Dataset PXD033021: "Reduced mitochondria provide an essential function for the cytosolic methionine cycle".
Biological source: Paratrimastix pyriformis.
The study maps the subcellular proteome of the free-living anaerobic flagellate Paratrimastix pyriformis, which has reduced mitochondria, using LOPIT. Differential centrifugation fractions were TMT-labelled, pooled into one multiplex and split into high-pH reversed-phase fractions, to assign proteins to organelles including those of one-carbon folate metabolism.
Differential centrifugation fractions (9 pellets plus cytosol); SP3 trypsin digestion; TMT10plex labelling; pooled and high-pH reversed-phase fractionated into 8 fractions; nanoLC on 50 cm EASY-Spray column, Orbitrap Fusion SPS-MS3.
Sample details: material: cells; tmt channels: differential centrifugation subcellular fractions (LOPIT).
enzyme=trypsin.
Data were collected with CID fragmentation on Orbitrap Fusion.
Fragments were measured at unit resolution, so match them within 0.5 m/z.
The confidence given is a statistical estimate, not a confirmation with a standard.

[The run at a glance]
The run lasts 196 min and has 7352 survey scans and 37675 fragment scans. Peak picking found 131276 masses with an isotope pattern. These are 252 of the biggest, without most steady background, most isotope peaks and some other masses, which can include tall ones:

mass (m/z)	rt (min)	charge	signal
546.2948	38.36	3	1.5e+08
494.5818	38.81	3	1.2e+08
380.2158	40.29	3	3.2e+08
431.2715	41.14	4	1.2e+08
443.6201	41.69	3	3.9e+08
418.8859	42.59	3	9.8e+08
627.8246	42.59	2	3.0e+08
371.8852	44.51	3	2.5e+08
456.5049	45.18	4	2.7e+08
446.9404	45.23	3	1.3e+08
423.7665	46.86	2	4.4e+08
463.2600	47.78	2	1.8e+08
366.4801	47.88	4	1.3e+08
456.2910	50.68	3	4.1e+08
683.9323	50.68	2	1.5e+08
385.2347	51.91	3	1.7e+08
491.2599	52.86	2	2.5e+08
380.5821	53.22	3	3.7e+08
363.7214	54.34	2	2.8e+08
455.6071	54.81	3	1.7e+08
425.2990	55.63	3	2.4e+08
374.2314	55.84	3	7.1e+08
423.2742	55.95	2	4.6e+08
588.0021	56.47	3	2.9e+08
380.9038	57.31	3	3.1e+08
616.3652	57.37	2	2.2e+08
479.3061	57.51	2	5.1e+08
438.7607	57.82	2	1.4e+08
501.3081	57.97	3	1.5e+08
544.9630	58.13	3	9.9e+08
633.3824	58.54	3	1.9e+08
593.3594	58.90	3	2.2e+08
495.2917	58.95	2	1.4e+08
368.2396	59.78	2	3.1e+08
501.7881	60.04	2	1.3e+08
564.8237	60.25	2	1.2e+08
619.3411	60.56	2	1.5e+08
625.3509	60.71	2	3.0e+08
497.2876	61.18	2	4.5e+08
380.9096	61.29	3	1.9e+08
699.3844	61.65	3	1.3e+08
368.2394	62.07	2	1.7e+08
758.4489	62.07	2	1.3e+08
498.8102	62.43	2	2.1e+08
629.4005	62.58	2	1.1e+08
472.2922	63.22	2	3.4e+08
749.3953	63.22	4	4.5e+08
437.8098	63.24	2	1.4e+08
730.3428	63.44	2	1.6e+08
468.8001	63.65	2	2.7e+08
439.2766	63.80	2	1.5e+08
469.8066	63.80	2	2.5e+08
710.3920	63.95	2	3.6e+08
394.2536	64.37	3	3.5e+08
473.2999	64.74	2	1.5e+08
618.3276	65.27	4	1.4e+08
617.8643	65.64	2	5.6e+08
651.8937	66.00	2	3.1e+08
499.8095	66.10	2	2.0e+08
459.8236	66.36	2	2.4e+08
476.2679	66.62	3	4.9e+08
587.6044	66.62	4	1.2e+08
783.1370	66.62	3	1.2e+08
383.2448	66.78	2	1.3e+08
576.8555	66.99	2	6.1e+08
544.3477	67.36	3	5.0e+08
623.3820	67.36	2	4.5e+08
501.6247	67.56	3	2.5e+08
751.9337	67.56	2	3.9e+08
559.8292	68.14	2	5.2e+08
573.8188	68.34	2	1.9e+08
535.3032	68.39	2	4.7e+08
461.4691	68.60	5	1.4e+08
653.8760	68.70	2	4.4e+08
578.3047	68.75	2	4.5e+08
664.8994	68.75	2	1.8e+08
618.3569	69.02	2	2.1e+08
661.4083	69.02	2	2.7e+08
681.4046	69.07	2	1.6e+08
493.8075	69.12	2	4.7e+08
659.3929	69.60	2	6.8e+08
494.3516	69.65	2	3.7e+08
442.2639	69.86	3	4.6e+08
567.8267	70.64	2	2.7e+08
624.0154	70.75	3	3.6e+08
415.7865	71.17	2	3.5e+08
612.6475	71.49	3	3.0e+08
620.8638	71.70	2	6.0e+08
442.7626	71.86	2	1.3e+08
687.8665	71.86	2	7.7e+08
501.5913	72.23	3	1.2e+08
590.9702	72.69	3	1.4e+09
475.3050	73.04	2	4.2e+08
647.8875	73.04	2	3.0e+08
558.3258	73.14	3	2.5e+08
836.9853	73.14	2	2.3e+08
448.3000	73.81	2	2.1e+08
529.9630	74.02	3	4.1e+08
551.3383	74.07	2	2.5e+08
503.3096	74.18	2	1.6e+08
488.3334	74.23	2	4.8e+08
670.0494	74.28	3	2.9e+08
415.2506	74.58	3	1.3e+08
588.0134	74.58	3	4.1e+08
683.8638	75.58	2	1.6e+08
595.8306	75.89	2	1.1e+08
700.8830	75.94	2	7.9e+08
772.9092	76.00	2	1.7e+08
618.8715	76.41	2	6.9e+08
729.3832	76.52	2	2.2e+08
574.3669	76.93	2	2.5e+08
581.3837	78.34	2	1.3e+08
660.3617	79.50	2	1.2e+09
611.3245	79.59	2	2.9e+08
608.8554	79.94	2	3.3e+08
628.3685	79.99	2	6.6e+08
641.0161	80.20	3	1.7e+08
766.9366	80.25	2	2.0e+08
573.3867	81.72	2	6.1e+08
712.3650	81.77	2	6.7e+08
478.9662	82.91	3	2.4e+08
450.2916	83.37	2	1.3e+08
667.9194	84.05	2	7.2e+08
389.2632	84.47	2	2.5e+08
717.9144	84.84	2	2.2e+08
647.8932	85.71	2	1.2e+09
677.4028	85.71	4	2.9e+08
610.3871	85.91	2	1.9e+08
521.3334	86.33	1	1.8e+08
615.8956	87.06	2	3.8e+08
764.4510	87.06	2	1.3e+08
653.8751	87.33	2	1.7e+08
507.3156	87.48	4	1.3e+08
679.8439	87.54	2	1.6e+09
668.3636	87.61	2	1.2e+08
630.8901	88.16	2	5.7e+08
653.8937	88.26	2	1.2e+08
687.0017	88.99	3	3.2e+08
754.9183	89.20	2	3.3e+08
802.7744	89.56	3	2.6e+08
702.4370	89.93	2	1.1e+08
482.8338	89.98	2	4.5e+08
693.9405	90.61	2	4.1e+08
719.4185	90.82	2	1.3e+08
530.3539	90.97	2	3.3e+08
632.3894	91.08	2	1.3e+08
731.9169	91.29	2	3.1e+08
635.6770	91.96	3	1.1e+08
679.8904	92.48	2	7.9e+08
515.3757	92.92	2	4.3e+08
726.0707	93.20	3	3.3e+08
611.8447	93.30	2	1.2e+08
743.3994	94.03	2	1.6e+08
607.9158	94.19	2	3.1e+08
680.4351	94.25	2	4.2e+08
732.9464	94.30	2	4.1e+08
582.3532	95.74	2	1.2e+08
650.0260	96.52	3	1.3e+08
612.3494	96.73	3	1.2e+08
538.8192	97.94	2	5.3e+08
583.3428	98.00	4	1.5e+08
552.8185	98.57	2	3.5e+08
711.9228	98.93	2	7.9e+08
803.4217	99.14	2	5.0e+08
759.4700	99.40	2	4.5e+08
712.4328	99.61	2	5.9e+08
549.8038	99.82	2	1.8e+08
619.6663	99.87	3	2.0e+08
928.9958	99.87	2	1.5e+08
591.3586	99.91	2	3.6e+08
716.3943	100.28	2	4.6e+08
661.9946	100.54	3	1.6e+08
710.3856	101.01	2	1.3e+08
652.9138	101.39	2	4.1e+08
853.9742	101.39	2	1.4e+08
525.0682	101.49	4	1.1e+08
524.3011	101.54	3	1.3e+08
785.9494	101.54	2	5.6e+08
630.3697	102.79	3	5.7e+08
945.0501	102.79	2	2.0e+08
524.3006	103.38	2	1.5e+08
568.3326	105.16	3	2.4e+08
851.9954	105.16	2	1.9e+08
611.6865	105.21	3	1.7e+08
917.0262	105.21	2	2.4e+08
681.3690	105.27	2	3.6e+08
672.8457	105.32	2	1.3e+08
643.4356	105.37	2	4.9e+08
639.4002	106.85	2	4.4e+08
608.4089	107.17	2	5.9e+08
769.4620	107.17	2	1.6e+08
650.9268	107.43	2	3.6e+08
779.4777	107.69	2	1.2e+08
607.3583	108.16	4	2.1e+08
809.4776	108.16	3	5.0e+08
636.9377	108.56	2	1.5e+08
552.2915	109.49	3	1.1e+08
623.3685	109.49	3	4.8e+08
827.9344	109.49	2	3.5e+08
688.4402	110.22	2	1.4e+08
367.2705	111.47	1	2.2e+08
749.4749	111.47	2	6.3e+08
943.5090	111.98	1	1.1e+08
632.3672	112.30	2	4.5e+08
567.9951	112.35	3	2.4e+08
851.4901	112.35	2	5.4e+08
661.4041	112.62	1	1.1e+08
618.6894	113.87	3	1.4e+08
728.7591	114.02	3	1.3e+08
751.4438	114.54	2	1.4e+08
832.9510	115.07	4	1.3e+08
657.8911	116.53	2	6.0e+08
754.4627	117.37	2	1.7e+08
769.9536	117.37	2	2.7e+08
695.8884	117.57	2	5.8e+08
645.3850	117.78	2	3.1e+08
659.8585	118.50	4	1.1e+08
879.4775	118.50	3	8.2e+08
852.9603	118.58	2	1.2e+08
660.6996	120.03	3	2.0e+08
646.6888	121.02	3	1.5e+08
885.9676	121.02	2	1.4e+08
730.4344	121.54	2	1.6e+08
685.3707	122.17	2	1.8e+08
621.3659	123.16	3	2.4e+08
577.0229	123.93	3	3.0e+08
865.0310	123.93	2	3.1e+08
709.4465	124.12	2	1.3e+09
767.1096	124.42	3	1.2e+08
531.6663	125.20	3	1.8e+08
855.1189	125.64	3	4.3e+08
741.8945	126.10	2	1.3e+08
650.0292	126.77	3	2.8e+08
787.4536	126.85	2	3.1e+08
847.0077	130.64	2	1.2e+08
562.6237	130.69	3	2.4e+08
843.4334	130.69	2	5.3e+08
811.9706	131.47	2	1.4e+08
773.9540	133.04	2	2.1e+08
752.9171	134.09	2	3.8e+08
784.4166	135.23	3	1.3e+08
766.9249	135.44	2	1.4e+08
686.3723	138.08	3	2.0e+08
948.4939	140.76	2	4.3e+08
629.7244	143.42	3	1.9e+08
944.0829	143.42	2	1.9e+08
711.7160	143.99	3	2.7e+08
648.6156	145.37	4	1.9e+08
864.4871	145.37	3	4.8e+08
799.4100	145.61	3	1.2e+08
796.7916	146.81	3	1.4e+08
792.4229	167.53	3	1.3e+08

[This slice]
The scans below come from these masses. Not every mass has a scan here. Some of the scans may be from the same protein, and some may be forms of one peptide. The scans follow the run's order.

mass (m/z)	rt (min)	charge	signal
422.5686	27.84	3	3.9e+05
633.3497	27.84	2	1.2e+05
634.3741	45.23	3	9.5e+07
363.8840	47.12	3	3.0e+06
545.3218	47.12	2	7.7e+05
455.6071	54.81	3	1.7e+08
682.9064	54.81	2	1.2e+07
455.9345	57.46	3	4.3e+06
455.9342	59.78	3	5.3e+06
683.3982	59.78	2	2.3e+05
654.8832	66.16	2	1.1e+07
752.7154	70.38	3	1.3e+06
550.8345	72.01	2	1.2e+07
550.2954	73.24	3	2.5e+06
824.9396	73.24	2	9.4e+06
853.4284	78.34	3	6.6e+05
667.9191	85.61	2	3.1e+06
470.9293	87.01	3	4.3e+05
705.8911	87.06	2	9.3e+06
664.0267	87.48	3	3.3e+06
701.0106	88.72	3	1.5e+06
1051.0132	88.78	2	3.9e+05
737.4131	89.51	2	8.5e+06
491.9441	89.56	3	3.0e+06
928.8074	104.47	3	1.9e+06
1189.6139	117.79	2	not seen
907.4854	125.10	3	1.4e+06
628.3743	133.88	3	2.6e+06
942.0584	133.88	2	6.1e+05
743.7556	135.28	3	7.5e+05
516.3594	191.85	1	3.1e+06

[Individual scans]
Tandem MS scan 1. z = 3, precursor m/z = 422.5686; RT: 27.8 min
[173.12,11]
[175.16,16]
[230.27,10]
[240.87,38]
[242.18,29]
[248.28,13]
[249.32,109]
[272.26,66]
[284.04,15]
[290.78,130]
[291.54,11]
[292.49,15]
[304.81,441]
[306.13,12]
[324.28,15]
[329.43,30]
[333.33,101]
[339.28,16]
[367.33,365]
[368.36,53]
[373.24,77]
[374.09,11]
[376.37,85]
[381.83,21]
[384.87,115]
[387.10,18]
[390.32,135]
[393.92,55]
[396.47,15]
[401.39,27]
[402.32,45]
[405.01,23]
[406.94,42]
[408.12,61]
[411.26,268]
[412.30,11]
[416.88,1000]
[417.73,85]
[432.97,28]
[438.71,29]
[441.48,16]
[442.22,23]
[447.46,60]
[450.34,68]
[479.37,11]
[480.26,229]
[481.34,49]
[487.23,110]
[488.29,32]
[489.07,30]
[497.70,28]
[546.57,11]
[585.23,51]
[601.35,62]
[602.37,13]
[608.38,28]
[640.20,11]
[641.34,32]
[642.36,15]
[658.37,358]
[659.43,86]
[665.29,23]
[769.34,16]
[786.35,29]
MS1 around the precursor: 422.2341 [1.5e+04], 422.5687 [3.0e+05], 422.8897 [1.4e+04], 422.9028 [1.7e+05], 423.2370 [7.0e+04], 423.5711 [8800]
Top hit: (+229.16)-HLQGNNTPR
Assignment confidence: very strong, 99%
Could also be: none in contention
From: Thiol peroxidase (PAPYR_3549, A0ABQ8UNY7)
What each peak is: 272.26 = y(2) | 304.81 = b(3)++ | 333.33 = b(4)++ | 367.33 = b(1) | 368.36 = b(1) M+1 | 373.24 = y(3) | 374.09 = y(3) M+1 | 384.87 = y(7)-H2O++ | 390.32 = b(5)++ | 393.92 = y(7)++ | 416.88 = parent-H2O+++ | 447.46 = b(6)++ | 450.34 = y(8)++ | 480.26 = b(2) | 481.34 = b(2) M+1 | 487.23 = y(4) | 488.29 = y(4) M+1 | 601.35 = y(5) | 602.37 = y(5) M+1 | 608.38 = b(3) | 658.37 = y(6) | 659.43 = y(6) M+1 | 665.29 = b(4) | 786.35 = y(7)

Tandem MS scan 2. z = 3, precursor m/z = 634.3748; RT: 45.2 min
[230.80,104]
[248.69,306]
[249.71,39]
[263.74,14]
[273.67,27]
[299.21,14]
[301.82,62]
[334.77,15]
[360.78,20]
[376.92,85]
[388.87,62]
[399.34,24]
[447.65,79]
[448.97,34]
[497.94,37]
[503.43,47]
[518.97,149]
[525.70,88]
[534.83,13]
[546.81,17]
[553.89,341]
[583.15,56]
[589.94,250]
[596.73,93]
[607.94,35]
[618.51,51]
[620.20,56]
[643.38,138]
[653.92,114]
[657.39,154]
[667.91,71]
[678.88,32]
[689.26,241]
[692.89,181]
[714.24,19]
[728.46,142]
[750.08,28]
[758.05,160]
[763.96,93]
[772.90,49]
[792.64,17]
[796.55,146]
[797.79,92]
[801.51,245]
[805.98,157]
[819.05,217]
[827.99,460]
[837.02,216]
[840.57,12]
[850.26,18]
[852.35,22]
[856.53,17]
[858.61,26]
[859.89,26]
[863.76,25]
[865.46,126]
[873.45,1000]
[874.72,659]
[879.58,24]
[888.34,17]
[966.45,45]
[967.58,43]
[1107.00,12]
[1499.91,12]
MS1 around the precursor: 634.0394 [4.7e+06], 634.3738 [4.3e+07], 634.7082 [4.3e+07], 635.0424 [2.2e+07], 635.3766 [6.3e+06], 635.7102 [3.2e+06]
Top hit: not identified

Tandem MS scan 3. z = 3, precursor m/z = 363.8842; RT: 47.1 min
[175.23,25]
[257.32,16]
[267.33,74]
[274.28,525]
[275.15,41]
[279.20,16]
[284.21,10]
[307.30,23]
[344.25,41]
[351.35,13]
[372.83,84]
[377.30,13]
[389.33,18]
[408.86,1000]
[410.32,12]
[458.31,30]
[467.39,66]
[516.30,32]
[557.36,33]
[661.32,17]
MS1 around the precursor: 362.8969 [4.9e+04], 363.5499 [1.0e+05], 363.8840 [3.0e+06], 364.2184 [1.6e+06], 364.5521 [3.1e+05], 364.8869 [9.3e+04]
Top hit: (+229.16)-FRPADVR
Assignment confidence: very strong, 99%
Could also be: none in contention
From: Dynein outer arm light chain (PAPYR_3749, A0ABQ8ULG1)
What each peak is: 175.23 = y(1) | 267.33 = b(2)++ | 274.28 = y(2) | 377.30 = b(1) | 389.33 = y(3) | 408.86 = b(5)++ | 458.31 = b(6)++ | 516.30 = b(2)-NH3 | 557.36 = y(5)

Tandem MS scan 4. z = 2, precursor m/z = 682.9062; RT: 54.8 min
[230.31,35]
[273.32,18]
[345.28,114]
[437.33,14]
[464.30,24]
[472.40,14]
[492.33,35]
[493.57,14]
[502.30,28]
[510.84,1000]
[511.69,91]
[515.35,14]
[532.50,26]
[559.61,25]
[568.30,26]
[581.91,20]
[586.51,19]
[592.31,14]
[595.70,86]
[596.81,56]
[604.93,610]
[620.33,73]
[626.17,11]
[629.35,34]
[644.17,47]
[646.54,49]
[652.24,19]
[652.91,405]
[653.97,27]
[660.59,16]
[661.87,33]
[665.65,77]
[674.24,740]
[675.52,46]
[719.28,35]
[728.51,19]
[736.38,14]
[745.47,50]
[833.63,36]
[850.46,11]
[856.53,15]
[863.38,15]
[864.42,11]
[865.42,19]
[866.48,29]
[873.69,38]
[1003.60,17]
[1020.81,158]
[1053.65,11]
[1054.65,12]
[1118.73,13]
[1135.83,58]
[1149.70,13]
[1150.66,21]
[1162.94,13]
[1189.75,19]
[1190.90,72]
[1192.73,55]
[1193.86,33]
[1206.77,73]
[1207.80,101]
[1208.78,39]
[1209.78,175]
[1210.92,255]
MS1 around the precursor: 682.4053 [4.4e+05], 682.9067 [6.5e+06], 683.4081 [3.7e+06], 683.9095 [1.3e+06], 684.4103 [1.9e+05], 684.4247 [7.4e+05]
Top hit: (+229.16)-DFQVNK(+229.16)R
Assignment confidence: very strong, 99%
Could also be: none in contention
From: 40S ribosomal protein S17-B (PAPYR_7054, A0ABQ8UDV4)
What each peak is: 345.28 = b(1) | 464.30 = a(2) | 492.33 = b(2) | 510.84 = y(6)++ | 532.50 = y(2) | 620.33 = b(3) | 646.54 = y(3) | 674.24 = parent-H2O++ | 745.47 = y(4) | 833.63 = b(5) | 873.69 = y(5) | 1020.81 = y(6) | 1190.90 = b(6)

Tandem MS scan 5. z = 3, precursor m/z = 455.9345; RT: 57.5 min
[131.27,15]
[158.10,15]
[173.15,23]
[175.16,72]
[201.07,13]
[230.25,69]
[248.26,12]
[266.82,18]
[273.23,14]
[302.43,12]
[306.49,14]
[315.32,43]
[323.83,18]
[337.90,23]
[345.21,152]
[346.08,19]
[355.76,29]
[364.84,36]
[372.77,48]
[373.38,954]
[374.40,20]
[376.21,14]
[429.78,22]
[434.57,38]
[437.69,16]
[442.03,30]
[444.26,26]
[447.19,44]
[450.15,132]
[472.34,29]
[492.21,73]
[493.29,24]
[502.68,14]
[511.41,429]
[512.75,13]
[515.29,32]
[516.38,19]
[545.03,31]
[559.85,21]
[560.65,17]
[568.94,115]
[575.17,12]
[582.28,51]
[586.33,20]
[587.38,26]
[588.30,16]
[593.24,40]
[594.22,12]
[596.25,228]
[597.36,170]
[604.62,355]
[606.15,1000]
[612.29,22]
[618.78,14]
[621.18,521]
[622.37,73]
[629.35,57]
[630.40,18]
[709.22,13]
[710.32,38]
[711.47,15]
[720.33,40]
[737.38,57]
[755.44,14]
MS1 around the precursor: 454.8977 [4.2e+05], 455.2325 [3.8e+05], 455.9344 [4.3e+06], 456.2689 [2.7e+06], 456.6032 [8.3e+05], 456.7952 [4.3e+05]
Top hit: (+229.16)-DFQ(+0.98)VNK(+229.16)R
Assignment confidence: very strong, 99%
Could also be: none in contention
From: 40S ribosomal protein S17-B (PAPYR_7054, A0ABQ8UDV4)
What each peak is: 175.16 = y(1) | 345.21 = b(1) | 373.38 = y(4)++ | 450.15 = parent-H2O+++ | 492.21 = b(2) | 493.29 = b(2) M+1 | 511.41 = y(6)++ | 515.29 = y(2)-NH3 | 593.24 = a(3) | 596.25 = b(6)++ | 621.18 = b(3) | 622.37 = b(3) M+1 | 629.35 = y(3)-NH3 | 630.40 = y(3)-NH3 M+1 | 720.33 = b(4)

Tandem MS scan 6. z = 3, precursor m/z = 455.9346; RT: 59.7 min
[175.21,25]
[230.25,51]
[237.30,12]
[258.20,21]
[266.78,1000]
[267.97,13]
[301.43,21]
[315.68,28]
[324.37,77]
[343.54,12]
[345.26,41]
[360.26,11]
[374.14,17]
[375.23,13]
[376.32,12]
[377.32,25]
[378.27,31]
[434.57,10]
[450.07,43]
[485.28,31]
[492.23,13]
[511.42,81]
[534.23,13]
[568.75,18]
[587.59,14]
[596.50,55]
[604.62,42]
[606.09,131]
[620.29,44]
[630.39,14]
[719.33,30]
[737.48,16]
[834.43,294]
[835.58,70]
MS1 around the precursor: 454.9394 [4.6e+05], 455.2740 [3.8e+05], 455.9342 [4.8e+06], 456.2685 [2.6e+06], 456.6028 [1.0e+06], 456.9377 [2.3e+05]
The same precursor as scan 5, but 2 min later. A modification may sit on another residue here, which would move the fragments between the two sites. The peaks in common include that scan's b(1), b(6)++, y(1) and y(6)++.
Top hit: (+229.16)-DFQVN(+0.98)K(+229.16)R
Assignment confidence: very strong, 99%
Could also be: none in contention
From: 40S ribosomal protein S17-B (PAPYR_7054, A0ABQ8UDV4)
What each peak is: 175.21 = y(1) | 266.78 = y(2)++ | 324.37 = y(3)++ | 345.26 = b(1) | 450.07 = parent-H2O+++ | 511.42 = y(6)++ | 596.50 = b(6)++ | 620.29 = b(3) | 719.33 = b(4) | 834.43 = b(5) | 835.58 = b(5) M+1

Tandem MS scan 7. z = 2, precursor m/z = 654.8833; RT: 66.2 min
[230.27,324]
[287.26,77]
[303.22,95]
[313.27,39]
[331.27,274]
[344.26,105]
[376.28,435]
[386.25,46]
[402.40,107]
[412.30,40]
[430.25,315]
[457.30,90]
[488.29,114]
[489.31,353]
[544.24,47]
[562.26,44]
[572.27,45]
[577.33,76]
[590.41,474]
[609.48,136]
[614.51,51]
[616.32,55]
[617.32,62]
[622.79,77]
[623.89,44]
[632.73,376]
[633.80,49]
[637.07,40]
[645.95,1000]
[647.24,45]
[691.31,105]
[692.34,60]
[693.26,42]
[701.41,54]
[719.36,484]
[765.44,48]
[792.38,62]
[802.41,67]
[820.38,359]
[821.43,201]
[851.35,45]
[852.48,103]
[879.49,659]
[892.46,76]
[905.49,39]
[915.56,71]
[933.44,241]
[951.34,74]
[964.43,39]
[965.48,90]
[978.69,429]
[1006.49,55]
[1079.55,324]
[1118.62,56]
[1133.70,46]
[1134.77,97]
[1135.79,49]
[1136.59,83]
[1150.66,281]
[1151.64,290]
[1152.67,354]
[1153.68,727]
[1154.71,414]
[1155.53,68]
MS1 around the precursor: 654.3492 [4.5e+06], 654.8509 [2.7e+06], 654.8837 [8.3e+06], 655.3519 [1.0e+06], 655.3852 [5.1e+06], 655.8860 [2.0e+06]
Top hit: (+229.16)-TVC(+57.02)ETIK(+229.16)
Assignment confidence: very strong, 99%
Could also be: none in contention
From: Uncharacterized protein (PAPYR_8662, A0ABQ8UA87)
What each peak is: 303.22 = a(1) | 331.27 = b(1) | 376.28 = y(1) | 402.40 = a(2) | 412.30 = b(2)-H2O | 430.25 = b(2) | 489.31 = y(2) | 562.26 = a(3) | 572.27 = b(3)-H2O | 590.41 = y(3) | 645.95 = parent-H2O++ | 691.31 = a(4) | 719.36 = y(4) or b(4) | 792.38 = a(5) | 802.41 = b(5)-H2O | 820.38 = b(5) | 821.43 = b(5) M+1 | 879.49 = y(5) | 905.49 = a(6) | 915.56 = b(6)-H2O | 933.44 = b(6) | 978.69 = y(6)

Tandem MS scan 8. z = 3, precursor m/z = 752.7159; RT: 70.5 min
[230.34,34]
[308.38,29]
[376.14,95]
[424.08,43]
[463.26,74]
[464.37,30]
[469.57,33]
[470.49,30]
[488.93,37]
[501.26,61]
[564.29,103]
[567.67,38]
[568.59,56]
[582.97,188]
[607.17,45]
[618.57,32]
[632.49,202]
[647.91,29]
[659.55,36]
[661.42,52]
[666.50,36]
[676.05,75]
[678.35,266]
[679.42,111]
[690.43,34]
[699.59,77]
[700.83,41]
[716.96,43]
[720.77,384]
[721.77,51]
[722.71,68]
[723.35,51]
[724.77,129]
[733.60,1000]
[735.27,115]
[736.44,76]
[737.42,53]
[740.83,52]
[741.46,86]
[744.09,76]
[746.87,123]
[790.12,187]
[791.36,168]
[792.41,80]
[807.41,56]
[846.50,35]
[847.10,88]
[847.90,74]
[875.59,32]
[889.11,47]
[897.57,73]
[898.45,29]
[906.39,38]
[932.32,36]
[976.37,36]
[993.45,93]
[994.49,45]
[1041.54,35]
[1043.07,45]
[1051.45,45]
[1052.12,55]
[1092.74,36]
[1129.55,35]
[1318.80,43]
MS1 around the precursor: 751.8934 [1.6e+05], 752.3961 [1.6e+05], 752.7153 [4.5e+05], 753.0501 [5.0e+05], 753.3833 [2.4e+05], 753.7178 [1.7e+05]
Top hit: (+229.16)-RDNYC(+57.02)PEVSDINTSK(+229.16)
Assignment confidence: very strong, 99%
Could also be: none in contention
From: 40S ribosomal protein S17-B (PAPYR_7054, A0ABQ8UDV4)
What each peak is: 376.14 = y(1) | 463.26 = y(2) | 464.37 = y(2) M+1 | 501.26 = b(2) | 564.29 = y(3) | 582.97 = b(7)++ | 632.49 = b(8)++ | 678.35 = y(4) | 679.42 = y(4) M+1 | 724.77 = b(10)-NH3++ or b(10)-H2O++ | 733.60 = b(10)++ | 746.87 = parent-H2O+++ | 790.12 = b(11)++ | 847.10 = b(12)++ | 897.57 = b(13)++ | 906.39 = y(6) | 993.45 = y(7) | 994.49 = y(7) M+1

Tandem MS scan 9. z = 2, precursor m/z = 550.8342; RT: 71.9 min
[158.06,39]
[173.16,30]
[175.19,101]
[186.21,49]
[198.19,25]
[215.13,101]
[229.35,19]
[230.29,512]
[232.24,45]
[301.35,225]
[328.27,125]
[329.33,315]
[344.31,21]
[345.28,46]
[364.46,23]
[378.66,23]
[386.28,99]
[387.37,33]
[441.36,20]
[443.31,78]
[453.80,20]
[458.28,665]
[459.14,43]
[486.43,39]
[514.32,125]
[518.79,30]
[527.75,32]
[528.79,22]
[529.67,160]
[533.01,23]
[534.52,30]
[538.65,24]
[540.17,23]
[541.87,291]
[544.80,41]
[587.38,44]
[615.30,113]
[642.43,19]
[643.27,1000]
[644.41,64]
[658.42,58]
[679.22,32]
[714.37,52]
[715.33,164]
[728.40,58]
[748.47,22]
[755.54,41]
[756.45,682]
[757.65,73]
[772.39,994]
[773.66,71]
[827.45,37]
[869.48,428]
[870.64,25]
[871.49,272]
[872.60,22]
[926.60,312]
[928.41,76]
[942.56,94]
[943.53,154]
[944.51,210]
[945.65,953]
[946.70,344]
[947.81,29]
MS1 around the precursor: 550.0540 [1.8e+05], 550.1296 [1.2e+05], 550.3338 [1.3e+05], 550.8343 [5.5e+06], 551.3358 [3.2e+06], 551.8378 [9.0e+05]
Top hit: (+229.16)-VGGAEIIGR
Assignment confidence: very strong, 99%
Could also be: none in contention
From: Splicing factor 3B subunit 1 (PAPYR_8984, A0ABQ8UEZ7)
What each peak is: 158.06 = y(1)-NH3 | 175.19 = y(1) | 215.13 = y(2)-NH3 | 232.24 = y(2) | 301.35 = a(1) | 328.27 = y(3)-NH3 | 329.33 = b(1) | 345.28 = y(3) | 386.28 = b(2) | 387.37 = b(2) M+1 | 441.36 = y(4)-NH3 | 443.31 = b(3) | 458.28 = y(4) | 459.14 = y(4) M+1 | 514.32 = b(4) | 541.87 = parent-H2O++ | 587.38 = y(5) | 643.27 = b(5) | 644.41 = b(5) M+1 | 658.42 = y(6) | 715.33 = y(7) | 756.45 = b(6) | 757.65 = b(6) M+1 | 772.39 = y(8) | 869.48 = b(7) | 870.64 = b(7) M+1 | 926.60 = b(8)

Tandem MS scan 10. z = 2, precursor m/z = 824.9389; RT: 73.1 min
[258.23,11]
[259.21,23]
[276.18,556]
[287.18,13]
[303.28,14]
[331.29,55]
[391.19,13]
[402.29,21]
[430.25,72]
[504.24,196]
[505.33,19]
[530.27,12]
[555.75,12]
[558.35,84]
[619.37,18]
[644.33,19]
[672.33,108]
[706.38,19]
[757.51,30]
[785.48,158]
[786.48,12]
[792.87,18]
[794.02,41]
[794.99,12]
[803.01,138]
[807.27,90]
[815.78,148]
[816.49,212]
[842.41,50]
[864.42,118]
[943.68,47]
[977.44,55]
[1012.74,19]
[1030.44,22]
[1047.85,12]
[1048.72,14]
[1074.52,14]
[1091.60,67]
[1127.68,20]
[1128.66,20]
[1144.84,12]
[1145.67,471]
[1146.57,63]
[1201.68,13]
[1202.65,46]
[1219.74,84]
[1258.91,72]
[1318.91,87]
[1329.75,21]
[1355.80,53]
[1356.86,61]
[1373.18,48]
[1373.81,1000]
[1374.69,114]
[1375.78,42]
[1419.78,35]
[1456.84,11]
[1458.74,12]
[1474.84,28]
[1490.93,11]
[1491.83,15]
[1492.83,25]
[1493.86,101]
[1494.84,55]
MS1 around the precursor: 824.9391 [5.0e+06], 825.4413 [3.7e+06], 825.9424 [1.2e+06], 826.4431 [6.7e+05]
Top hit: (+229.16)-TVQNLGTSDIDTR
Assignment confidence: very strong, 99%
Could also be: none in contention
From: Splicing factor 3B subunit 1 (PAPYR_8984, A0ABQ8UEZ7)
What each peak is: 259.21 = y(2)-NH3 | 276.18 = y(2) | 331.29 = b(1) | 391.19 = y(3) | 402.29 = a(2) | 430.25 = b(2) | 504.24 = y(4) | 505.33 = y(4) M+1 | 558.35 = b(3) | 672.33 = b(4) | 757.51 = a(5) | 785.48 = b(5) | 786.48 = b(5) M+1 | 807.27 = y(7) | 815.78 = parent-H2O++ | 842.41 = b(6) | 864.42 = y(8) | 943.68 = b(7) | 977.44 = y(9) | 1030.44 = b(8) | 1091.60 = y(10) | 1128.66 = b(9)-NH3 | 1145.67 = b(9) | 1146.57 = b(9) M+1 | 1202.65 = y(11)-NH3 | 1219.74 = y(11) | 1258.91 = b(10) | 1318.91 = y(12) | 1355.80 = b(11)-H2O | 1356.86 = b(11)-NH3 | 1373.81 = b(11) | 1374.69 = b(11) M+1 | 1474.84 = b(12)

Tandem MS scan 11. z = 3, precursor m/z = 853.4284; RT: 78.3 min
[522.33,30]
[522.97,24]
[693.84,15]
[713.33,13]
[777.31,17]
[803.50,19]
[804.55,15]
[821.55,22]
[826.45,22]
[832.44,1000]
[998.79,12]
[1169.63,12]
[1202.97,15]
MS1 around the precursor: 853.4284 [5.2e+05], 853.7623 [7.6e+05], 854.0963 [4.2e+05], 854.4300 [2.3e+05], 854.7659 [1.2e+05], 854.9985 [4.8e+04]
Top hit: (+229.16)-GM(+15.99)ETLPGLEVQDEQQETRPR
Assignment confidence: weak, 60%
Could also be: none in contention
From: 40S ribosomal protein S17-B (PAPYR_7054, A0ABQ8UDV4), if the peptide is right
What each peak is: 522.33 = y(8)++

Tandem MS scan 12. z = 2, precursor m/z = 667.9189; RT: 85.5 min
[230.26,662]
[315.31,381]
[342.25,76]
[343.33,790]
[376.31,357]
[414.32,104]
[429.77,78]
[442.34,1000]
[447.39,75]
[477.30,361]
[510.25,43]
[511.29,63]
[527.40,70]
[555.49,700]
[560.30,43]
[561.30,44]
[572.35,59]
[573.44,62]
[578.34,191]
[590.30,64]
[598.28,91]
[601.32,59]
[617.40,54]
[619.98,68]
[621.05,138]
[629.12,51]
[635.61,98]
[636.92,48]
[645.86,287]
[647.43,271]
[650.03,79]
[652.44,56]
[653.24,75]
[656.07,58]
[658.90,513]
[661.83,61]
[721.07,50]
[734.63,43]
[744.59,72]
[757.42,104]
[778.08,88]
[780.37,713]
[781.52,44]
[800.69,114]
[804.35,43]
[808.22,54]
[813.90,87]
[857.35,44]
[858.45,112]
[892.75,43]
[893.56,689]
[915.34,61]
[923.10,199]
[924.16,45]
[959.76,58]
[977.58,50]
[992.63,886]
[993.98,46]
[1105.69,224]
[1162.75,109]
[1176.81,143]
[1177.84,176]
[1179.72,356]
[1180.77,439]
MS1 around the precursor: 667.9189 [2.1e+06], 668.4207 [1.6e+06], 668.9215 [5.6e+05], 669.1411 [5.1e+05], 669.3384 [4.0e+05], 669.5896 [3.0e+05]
Top hit: (+229.16)-IVIDSTTK(+229.16)
Assignment confidence: very strong, 99%
Could also be: none in contention
From: 40S ribosomal protein S17-B (PAPYR_7054, A0ABQ8UDV4)
What each peak is: 315.31 = a(1) | 343.33 = b(1) | 376.31 = y(1) | 414.32 = a(2) | 442.34 = b(2) | 447.39 = y(6)++ | 477.30 = y(2) | 527.40 = a(3) | 555.49 = b(3) | 560.30 = y(3)-H2O | 561.30 = y(3)-NH3 | 578.34 = y(3) | 647.43 = y(4)-H2O | 652.44 = b(4)-H2O | 658.90 = parent-H2O++ | 757.42 = b(5) | 780.37 = y(5) | 781.52 = y(5) M+1 | 858.45 = b(6) | 893.56 = y(6) | 992.63 = y(7)

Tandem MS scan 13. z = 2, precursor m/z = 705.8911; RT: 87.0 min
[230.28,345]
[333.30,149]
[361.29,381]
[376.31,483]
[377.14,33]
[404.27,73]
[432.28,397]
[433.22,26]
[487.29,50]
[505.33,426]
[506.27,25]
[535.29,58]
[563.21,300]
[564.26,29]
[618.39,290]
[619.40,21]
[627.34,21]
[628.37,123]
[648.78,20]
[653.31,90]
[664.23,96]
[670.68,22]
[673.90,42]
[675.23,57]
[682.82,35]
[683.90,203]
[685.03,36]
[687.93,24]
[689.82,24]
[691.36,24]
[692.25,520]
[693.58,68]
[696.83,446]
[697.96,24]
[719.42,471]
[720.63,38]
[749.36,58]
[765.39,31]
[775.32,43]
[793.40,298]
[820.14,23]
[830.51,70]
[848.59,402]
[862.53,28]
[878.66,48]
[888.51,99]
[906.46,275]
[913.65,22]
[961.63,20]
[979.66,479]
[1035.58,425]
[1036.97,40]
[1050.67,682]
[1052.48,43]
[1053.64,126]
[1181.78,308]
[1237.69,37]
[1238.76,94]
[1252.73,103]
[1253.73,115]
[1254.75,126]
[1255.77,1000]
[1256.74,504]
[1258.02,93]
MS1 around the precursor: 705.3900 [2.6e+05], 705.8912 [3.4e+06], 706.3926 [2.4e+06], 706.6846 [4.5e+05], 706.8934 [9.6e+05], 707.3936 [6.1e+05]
Top hit: (+229.16)-MAMETIEK(+229.16)
Assignment confidence: very strong, 99%
Could also be: none in contention
From: Splicing factor 3B subunit 1 (PAPYR_8984, A0ABQ8UEZ7)
What each peak is: 333.30 = a(1) | 361.29 = b(1) | 376.31 = y(1) | 377.14 = y(1) M+1 | 404.27 = a(2) | 432.28 = b(2) | 433.22 = b(2) M+1 | 487.29 = y(2)-H2O | 505.33 = y(2) | 506.27 = y(2) M+1 | 535.29 = a(3) | 563.21 = b(3) | 564.26 = b(3) M+1 | 618.39 = y(3) | 619.40 = y(3) M+1 | 692.25 = b(4) | 696.83 = parent-H2O++ | 719.42 = y(4) | 765.39 = a(5) | 775.32 = b(5)-H2O | 793.40 = b(5) | 830.51 = y(5)-H2O | 848.59 = y(5) | 888.51 = b(6)-H2O | 906.46 = b(6) | 961.63 = y(6)-H2O | 979.66 = y(6) | 1035.58 = b(7) | 1050.67 = y(7)

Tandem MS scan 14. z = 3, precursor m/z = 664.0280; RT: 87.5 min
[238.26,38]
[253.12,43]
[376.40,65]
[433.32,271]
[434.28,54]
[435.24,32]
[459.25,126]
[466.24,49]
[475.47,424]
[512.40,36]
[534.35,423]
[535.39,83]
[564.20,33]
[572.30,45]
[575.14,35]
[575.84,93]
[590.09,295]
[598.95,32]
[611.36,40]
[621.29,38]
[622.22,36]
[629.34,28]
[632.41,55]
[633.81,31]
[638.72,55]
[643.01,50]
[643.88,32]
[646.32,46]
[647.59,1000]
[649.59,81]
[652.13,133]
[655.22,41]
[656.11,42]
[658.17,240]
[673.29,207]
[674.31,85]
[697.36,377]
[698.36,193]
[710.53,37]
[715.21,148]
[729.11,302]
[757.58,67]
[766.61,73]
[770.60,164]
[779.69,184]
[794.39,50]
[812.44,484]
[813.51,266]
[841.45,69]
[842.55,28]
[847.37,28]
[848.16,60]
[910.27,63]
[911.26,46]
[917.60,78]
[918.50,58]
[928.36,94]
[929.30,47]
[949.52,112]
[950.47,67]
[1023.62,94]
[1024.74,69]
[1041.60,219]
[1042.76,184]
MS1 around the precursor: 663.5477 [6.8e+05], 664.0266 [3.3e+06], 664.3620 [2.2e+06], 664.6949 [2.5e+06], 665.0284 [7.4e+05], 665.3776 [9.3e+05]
Top hit: (+229.16)-NDLTPASLHDYTGK(+229.16)
Assignment confidence: very strong, 99%
Could also be: none in contention
From: Thiol peroxidase (PAPYR_3549, A0ABQ8UNY7)
What each peak is: 376.40 = y(1) | 433.32 = y(2) | 434.28 = y(2) M+1 | 459.25 = b(2) | 475.47 = y(6)++ | 534.35 = y(3) | 535.39 = y(3) M+1 | 572.30 = b(3) | 590.09 = b(9)++ | 647.59 = b(10)++ | 658.17 = parent-H2O+++ | 673.29 = b(4) | 674.31 = b(4) M+1 | 697.36 = y(4) | 698.36 = y(4) M+1 | 729.11 = b(11)++ | 766.61 = y(12)++ | 770.60 = b(12)-H2O++ or b(5) | 779.69 = b(12)++ | 794.39 = y(5)-H2O | 812.44 = y(5) | 841.45 = b(6) | 842.55 = b(6) M+1 | 928.36 = b(7) | 929.30 = b(7) M+1 | 949.52 = y(6) | 950.47 = y(6) M+1 | 1023.62 = b(8)-H2O | 1024.74 = b(8)-H2O M+1 | 1041.60 = b(8) | 1042.76 = b(8) M+1

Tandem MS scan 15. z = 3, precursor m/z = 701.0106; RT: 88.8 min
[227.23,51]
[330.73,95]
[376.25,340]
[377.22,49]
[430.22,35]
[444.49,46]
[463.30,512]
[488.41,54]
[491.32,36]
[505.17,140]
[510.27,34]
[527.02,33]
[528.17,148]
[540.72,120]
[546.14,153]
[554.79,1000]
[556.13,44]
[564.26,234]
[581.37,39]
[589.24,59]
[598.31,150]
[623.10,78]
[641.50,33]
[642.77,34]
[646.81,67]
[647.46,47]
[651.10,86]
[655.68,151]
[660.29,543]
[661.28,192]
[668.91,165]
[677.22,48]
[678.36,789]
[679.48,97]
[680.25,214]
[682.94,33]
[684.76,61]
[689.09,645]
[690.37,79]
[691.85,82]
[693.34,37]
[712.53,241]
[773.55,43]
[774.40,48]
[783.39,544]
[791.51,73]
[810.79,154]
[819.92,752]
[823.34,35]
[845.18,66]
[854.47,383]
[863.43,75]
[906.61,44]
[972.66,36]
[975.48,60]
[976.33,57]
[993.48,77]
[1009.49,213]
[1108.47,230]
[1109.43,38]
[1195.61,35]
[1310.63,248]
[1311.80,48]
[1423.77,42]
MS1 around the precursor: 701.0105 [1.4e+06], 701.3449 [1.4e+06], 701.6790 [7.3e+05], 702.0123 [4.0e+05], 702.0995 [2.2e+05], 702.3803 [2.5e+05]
Relative to scan 8, this peptide measures about 155.12 Da lighter. Recurring here: that scan's y(1), y(2), y(3), y(4), y(6) and y(7). Shifted by that mass, divided by the ion's charge: scan 8's b(7)++ to 505.17 (b(6)++ here), b(8)++ to 554.79 (b(7)++ here), b(10)++ to 655.68 (b(9)++ here), b(11)++ to 712.53 (b(10)++ here), b(13)++ to 819.92 (b(12)++ here).
Top hit: (+229.16)-DN(+0.98)YC(+57.02)PEVSDINTSK(+229.16)
Assignment confidence: strong, 95%
Could also be: none in contention
From: 40S ribosomal protein S17-B (PAPYR_7054, A0ABQ8UDV4)
What each peak is: 376.25 = y(1) | 377.22 = y(1) M+1 | 463.30 = y(2) | 488.41 = y(7)-H2O++ | 505.17 = b(6)++ | 554.79 = b(7)++ | 564.26 = y(3) | 589.24 = b(8)-H2O++ | 598.31 = b(8)++ | 623.10 = b(3) | 646.81 = b(9)-H2O++ | 651.10 = y(10)-H2O++ | 655.68 = b(9)++ | 660.29 = y(10)++ | 678.36 = y(4) | 679.48 = y(4) M+1 | 712.53 = b(10)++ | 773.55 = y(5)-H2O | 774.40 = y(5)-NH3 | 783.39 = b(4) | 791.51 = y(5) | 810.79 = b(12)-H2O++ | 819.92 = b(12)++ | 854.47 = b(13)-H2O++ | 906.61 = y(6) | 975.48 = y(7)-H2O | 993.48 = y(7) | 1009.49 = b(6) | 1108.47 = b(7) | 1109.43 = b(7) M+1 | 1195.61 = b(8) | 1310.63 = b(9) | 1311.80 = b(9) M+1 | 1423.77 = b(10)

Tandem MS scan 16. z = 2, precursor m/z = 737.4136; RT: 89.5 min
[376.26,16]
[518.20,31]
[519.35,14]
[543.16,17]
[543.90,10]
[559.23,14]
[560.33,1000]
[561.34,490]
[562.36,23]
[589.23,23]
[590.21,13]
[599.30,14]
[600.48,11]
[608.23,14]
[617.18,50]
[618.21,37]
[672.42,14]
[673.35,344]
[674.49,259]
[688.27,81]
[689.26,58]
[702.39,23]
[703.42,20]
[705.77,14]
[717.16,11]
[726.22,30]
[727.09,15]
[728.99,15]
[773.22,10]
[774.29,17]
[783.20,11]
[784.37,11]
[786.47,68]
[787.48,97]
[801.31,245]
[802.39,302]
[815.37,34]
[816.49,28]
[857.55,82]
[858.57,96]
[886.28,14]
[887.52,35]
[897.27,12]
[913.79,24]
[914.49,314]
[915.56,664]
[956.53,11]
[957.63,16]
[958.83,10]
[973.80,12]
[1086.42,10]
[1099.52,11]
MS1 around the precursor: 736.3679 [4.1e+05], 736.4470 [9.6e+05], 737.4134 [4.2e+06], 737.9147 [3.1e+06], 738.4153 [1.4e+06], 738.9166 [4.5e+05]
Top hit: VC(+57.02)EEVAIIPSK(+229.16)
Assignment confidence: very strong, 99%
Could also be: none in contention
From: 40S ribosomal protein S17-B (PAPYR_7054, A0ABQ8UDV4)
What each peak is: 518.20 = b(4) | 519.35 = b(4) M+1 | 560.33 = y(3) | 561.34 = y(3) M+1 | 589.23 = a(5) | 617.18 = b(5) | 673.35 = y(4) | 688.27 = b(6) | 786.47 = y(5) | 801.31 = b(7) | 857.55 = y(6) | 914.49 = b(8)

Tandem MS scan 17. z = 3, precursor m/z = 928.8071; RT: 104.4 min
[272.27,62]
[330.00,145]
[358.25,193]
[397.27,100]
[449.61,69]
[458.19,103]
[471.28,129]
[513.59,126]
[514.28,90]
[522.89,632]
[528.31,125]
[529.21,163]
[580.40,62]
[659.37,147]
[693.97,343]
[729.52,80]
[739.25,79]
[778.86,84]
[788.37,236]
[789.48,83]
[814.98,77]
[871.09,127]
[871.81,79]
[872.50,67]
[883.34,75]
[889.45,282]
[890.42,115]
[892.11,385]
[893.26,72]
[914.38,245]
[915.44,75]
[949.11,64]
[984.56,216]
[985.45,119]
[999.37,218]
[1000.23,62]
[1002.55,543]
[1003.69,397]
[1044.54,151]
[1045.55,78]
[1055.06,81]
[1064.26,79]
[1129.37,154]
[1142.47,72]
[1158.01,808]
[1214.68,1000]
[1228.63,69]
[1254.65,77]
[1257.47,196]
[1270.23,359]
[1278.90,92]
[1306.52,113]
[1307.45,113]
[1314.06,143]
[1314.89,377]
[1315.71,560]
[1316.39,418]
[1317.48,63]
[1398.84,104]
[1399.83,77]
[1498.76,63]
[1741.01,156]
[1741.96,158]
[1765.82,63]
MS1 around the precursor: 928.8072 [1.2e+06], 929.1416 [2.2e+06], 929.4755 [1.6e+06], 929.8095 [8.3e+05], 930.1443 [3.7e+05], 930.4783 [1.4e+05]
Top hit: (+229.16)-QLGMETLPGLEVQDEQ(+0.98)QETRPR
Assignment confidence: weak, 50%
Could also be: (+229.16)-QLGMETLPGLEVQDEQQ(+0.98)ETRPR (weak, 45%)
Too few site-determining ions to place the modification firmly.
From: 40S ribosomal protein S17-B (PAPYR_7054, A0ABQ8UDV4)
What each peak is, assuming the first: 272.27 = y(2) | 358.25 = b(1) | 458.19 = y(7)++ | 471.28 = b(2) | 522.89 = y(8)++ | 528.31 = b(3) | 529.21 = y(4) | 580.40 = y(9)++ | 659.37 = b(4) | 693.97 = y(11)++ | 788.37 = b(5) | 789.48 = b(5) M+1 | 814.98 = y(13)++ | 871.09 = b(14)++ | 872.50 = b(6)-NH3 | 889.45 = b(6) | 890.42 = b(6) M+1 | 892.11 = y(15)++ | 984.56 = b(7)-H2O | 985.45 = b(7)-H2O M+1 | 999.37 = y(17)++ | 1002.55 = b(7) | 1003.69 = b(7) M+1 | 1044.54 = y(8) | 1045.55 = y(8) M+1 | 1064.26 = b(17)++ | 1129.37 = y(19)++ | 1142.47 = y(9)-NH3 | 1158.01 = y(20)++ | 1257.47 = b(20)++ | 1398.84 = b(11) | 1399.83 = b(11) M+1 | 1498.76 = y(12)-NH3 | 1741.01 = b(14) | 1741.96 = b(14) M+1 | 1765.82 = y(15)-NH3

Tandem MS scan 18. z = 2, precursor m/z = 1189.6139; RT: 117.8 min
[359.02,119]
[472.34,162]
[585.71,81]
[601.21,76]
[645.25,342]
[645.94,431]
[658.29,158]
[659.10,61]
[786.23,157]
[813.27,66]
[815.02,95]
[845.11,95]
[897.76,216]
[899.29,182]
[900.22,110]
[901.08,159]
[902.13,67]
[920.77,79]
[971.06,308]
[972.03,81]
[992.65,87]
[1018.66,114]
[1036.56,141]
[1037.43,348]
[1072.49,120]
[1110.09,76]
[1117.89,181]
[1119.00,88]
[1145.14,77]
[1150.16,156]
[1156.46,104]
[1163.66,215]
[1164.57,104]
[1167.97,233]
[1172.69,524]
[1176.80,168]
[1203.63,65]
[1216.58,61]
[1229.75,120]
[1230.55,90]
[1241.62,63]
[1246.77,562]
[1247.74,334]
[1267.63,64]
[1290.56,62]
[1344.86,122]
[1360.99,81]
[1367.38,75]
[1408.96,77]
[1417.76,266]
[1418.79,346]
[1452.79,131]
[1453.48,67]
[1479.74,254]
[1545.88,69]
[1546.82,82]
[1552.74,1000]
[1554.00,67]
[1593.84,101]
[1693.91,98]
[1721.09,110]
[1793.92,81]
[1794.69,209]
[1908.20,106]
Against scan 1, this peptide measures about 1112.53 Da heavier. Recurring here: scan 1's y(5), y(6) and y(7). Moved by the same mass: scan 1's b(1) to 1479.74 (b(13) here), b(3) to 1721.09 (b(15) here).
Top hit: (+42.01)-TSQIITFQGNPLHLQGNNTPR
Assignment confidence: very strong, 99%
Could also be: none in contention
From: Thiol peroxidase (PAPYR_3549, A0ABQ8UNY7)
What each peak is: 359.02 = b(3) | 472.34 = b(4) | 601.21 = y(5) | 658.29 = y(6) | 659.10 = y(6) M+1 | 786.23 = y(7) | 897.76 = y(16)++ | 899.29 = y(8) | 900.22 = y(8) M+1 | 1018.66 = b(9) | 1036.56 = y(9) | 1229.75 = b(11) | 1230.55 = b(11) M+1 | 1246.77 = y(11) | 1247.74 = y(11) M+1 | 1417.76 = y(13) | 1479.74 = b(13) | 1545.88 = y(14) | 1546.82 = y(14) M+1 | 1721.09 = b(15) | 1793.92 = y(16)

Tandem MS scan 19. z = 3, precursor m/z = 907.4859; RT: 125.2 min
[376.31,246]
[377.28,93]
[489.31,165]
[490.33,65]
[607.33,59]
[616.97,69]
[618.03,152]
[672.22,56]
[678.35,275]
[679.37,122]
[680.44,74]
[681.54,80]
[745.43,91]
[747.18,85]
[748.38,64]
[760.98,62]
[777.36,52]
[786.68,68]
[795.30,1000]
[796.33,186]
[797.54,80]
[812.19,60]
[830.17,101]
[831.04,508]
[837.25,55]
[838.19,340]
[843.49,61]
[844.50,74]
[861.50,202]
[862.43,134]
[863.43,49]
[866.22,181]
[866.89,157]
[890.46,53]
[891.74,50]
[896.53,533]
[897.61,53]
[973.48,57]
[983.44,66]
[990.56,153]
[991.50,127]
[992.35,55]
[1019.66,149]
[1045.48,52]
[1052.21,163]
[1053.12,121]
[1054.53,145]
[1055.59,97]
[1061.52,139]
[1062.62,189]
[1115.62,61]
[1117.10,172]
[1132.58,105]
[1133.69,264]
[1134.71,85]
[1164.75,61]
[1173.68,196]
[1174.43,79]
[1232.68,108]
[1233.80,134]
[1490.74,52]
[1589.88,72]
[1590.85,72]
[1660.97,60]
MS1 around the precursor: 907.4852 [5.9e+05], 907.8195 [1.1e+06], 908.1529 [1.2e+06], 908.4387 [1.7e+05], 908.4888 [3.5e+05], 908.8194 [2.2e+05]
Top hit: (+229.16)-YLTAPSGVDVEQVAAENEELK(+229.16)
Assignment confidence: very strong, 99%
Could also be: none in contention
From: c-Myc-binding protein (PAPYR_10314, A0ABQ8U8V4)
What each peak is: 376.31 = y(1) | 489.31 = y(2) | 490.33 = y(2) M+1 | 607.33 = b(3) | 678.35 = b(4) | 679.37 = b(4) M+1 | 681.54 = b(11)++ | 747.18 = y(4) | 795.30 = b(13)++ | 861.50 = y(5) | 866.22 = b(15)++ | 990.56 = y(6) | 1052.21 = b(18)++ | 1061.52 = y(7) | 1132.58 = y(8) | 1133.69 = b(9) | 1134.71 = b(9) M+1 | 1232.68 = b(10)

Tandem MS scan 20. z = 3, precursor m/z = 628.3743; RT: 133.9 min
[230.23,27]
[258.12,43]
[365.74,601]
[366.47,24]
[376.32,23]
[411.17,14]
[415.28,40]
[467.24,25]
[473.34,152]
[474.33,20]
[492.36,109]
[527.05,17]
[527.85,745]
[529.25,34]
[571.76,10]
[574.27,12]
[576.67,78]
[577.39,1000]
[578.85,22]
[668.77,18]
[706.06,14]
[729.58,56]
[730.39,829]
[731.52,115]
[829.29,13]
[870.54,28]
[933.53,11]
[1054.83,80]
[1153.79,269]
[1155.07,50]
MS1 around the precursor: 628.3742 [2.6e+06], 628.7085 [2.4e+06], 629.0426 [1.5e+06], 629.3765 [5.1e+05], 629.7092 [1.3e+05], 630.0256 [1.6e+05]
Top hit: (+229.16)-ALLEVDLAVPC(+57.02)PK(+229.16)
Assignment confidence: very strong, 99%
Could also be: none in contention
From: F-box domain-containing protein (PAPYR_3798, A0ABQ8ULK2)
What each peak is: 365.74 = y(4)++ | 376.32 = y(1) | 415.28 = y(5)++ | 473.34 = y(2) | 474.33 = y(2) M+1 | 492.36 = b(7)++ | 527.85 = b(8)++ | 577.39 = b(9)++ | 730.39 = y(4) | 731.52 = y(4) M+1 | 870.54 = b(6) | 1054.83 = b(8) | 1153.79 = b(9)

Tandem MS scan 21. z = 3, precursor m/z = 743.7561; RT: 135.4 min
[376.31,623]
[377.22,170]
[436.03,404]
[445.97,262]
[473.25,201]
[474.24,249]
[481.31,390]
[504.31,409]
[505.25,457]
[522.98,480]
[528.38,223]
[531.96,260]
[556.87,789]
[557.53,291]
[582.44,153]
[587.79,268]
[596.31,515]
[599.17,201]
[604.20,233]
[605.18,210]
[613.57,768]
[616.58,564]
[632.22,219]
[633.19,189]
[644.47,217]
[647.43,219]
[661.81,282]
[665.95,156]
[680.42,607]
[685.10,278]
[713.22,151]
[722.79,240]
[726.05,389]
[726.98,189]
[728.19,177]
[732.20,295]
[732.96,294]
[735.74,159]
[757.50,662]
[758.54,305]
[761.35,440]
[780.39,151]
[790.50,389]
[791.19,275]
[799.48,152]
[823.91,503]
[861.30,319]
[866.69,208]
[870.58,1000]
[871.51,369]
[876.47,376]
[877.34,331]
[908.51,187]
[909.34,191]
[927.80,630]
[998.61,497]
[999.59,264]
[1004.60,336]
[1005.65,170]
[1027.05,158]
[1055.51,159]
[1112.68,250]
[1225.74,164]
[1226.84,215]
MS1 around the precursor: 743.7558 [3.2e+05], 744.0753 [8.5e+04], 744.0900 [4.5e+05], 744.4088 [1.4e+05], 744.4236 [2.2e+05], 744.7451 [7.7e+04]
Top hit: (+229.16)-SLVDIIQGGLQDEQQK(+229.16)
Assignment confidence: very strong, 99%
Could also be: none in contention
From: Splicing factor 3B subunit 1 (PAPYR_8984, A0ABQ8UEZ7)
What each peak is: 376.31 = y(1) | 377.22 = y(1) M+1 | 504.31 = y(2) | 528.38 = b(8)++ | 556.87 = b(9)++ | 587.79 = y(8)++ | 613.57 = b(10)++ | 616.58 = y(9)++ | 644.47 = b(4) | 680.42 = y(10)++ | 726.05 = b(12)-H2O++ | 757.50 = b(5) | 758.54 = b(5) M+1 | 761.35 = y(4) | 790.50 = b(13)-H2O++ | 799.48 = b(13)++ | 870.58 = b(6) | 871.51 = b(6) M+1 | 876.47 = y(5) | 927.80 = b(15)++ | 998.61 = b(7) | 999.59 = b(7) M+1 | 1004.60 = y(6) | 1005.65 = y(6) M+1 | 1055.51 = b(8) | 1112.68 = b(9) | 1225.74 = b(10)

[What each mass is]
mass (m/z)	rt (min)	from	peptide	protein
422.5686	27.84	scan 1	(+229.16)-HLQGNNTPR	Thiol peroxidase (A0ABQ8UNY7)
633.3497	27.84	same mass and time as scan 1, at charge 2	(+229.16)-HLQGNNTPR	Thiol peroxidase (A0ABQ8UNY7)
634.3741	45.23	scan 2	no label	-
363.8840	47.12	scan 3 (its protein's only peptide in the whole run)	(+229.16)-FRPADVR	Dynein outer arm light chain (A0ABQ8ULG1) (rests on one peptide)
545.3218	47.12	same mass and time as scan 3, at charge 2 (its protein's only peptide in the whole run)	(+229.16)-FRPADVR	Dynein outer arm light chain (A0ABQ8ULG1) (rests on one peptide)
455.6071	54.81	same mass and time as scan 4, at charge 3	(+229.16)-DFQVNK(+229.16)R	40S ribosomal protein S17-B (A0ABQ8UDV4)
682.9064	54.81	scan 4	(+229.16)-DFQVNK(+229.16)R	40S ribosomal protein S17-B (A0ABQ8UDV4)
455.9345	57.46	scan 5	(+229.16)-DFQ(+0.98)VNK(+229.16)R	40S ribosomal protein S17-B (A0ABQ8UDV4)
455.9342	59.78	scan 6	(+229.16)-DFQVN(+0.98)K(+229.16)R	40S ribosomal protein S17-B (A0ABQ8UDV4)
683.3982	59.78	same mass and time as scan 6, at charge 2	(+229.16)-DFQVN(+0.98)K(+229.16)R	40S ribosomal protein S17-B (A0ABQ8UDV4)
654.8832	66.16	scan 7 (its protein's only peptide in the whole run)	(+229.16)-TVC(+57.02)ETIK(+229.16)	Uncharacterized protein (A0ABQ8UA87) (rests on one peptide)
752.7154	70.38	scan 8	(+229.16)-RDNYC(+57.02)PEVSDINTSK(+229.16)	40S ribosomal protein S17-B (A0ABQ8UDV4)
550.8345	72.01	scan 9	(+229.16)-VGGAEIIGR	Splicing factor 3B subunit 1 (A0ABQ8UEZ7)
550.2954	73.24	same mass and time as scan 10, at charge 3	(+229.16)-TVQNLGTSDIDTR	Splicing factor 3B subunit 1 (A0ABQ8UEZ7)
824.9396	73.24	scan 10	(+229.16)-TVQNLGTSDIDTR	Splicing factor 3B subunit 1 (A0ABQ8UEZ7)
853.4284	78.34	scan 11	(+229.16)-GM(+15.99)ETLPGLEVQDEQQETRPR (uncertain)	40S ribosomal protein S17-B (A0ABQ8UDV4), if the peptide is right
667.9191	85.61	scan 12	(+229.16)-IVIDSTTK(+229.16)	40S ribosomal protein S17-B (A0ABQ8UDV4)
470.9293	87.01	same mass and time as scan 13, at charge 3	(+229.16)-MAMETIEK(+229.16)	Splicing factor 3B subunit 1 (A0ABQ8UEZ7)
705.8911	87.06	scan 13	(+229.16)-MAMETIEK(+229.16)	Splicing factor 3B subunit 1 (A0ABQ8UEZ7)
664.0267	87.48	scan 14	(+229.16)-NDLTPASLHDYTGK(+229.16)	Thiol peroxidase (A0ABQ8UNY7)
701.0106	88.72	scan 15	(+229.16)-DN(+0.98)YC(+57.02)PEVSDINTSK(+229.16)	40S ribosomal protein S17-B (A0ABQ8UDV4)
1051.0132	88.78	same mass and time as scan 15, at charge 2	(+229.16)-DN(+0.98)YC(+57.02)PEVSDINTSK(+229.16)	40S ribosomal protein S17-B (A0ABQ8UDV4)
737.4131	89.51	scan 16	VC(+57.02)EEVAIIPSK(+229.16)	40S ribosomal protein S17-B (A0ABQ8UDV4)
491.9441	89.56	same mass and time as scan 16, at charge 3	VC(+57.02)EEVAIIPSK(+229.16)	40S ribosomal protein S17-B (A0ABQ8UDV4)
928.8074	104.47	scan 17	(+229.16)-QLGMETLPGLEVQDEQ(+0.98)QETRPR (site uncertain)	40S ribosomal protein S17-B (A0ABQ8UDV4)
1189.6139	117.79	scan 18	(+42.01)-TSQIITFQGNPLHLQGNNTPR	Thiol peroxidase (A0ABQ8UNY7)
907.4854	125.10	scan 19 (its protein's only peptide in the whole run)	(+229.16)-YLTAPSGVDVEQVAAENEELK(+229.16)	c-Myc-binding protein (A0ABQ8U8V4) (rests on one peptide)
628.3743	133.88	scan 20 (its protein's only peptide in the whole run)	(+229.16)-ALLEVDLAVPC(+57.02)PK(+229.16)	F-box domain-containing protein (A0ABQ8ULK2) (rests on one peptide)
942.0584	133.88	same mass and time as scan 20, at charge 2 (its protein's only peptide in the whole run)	(+229.16)-ALLEVDLAVPC(+57.02)PK(+229.16)	F-box domain-containing protein (A0ABQ8ULK2) (rests on one peptide)
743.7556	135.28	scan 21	(+229.16)-SLVDIIQGGLQDEQQK(+229.16)	Splicing factor 3B subunit 1 (A0ABQ8UEZ7)
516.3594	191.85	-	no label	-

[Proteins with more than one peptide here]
- Scans 1, 14 and 18: 3 peptides of Thiol peroxidase (PAPYR_3549, A0ABQ8UNY7). These scans cover residues 2-22 and 35-48 of its 171 residues.
- Scans 4, 5, 6, 8, 12, 15, 16 and 17: 6 peptides of 40S ribosomal protein S17-B (PAPYR_7054, A0ABQ8UDV4). These scans cover residues 229-246, 283-305 and 310-331 of its 353 residues. Scan 11 may belong here too.
- Scans 9, 10, 13 and 21: 4 peptides of Splicing factor 3B subunit 1 (PAPYR_8984, A0ABQ8UEZ7). These scans cover residues 225-240, 396-404 and 419-439 of its 858 residues.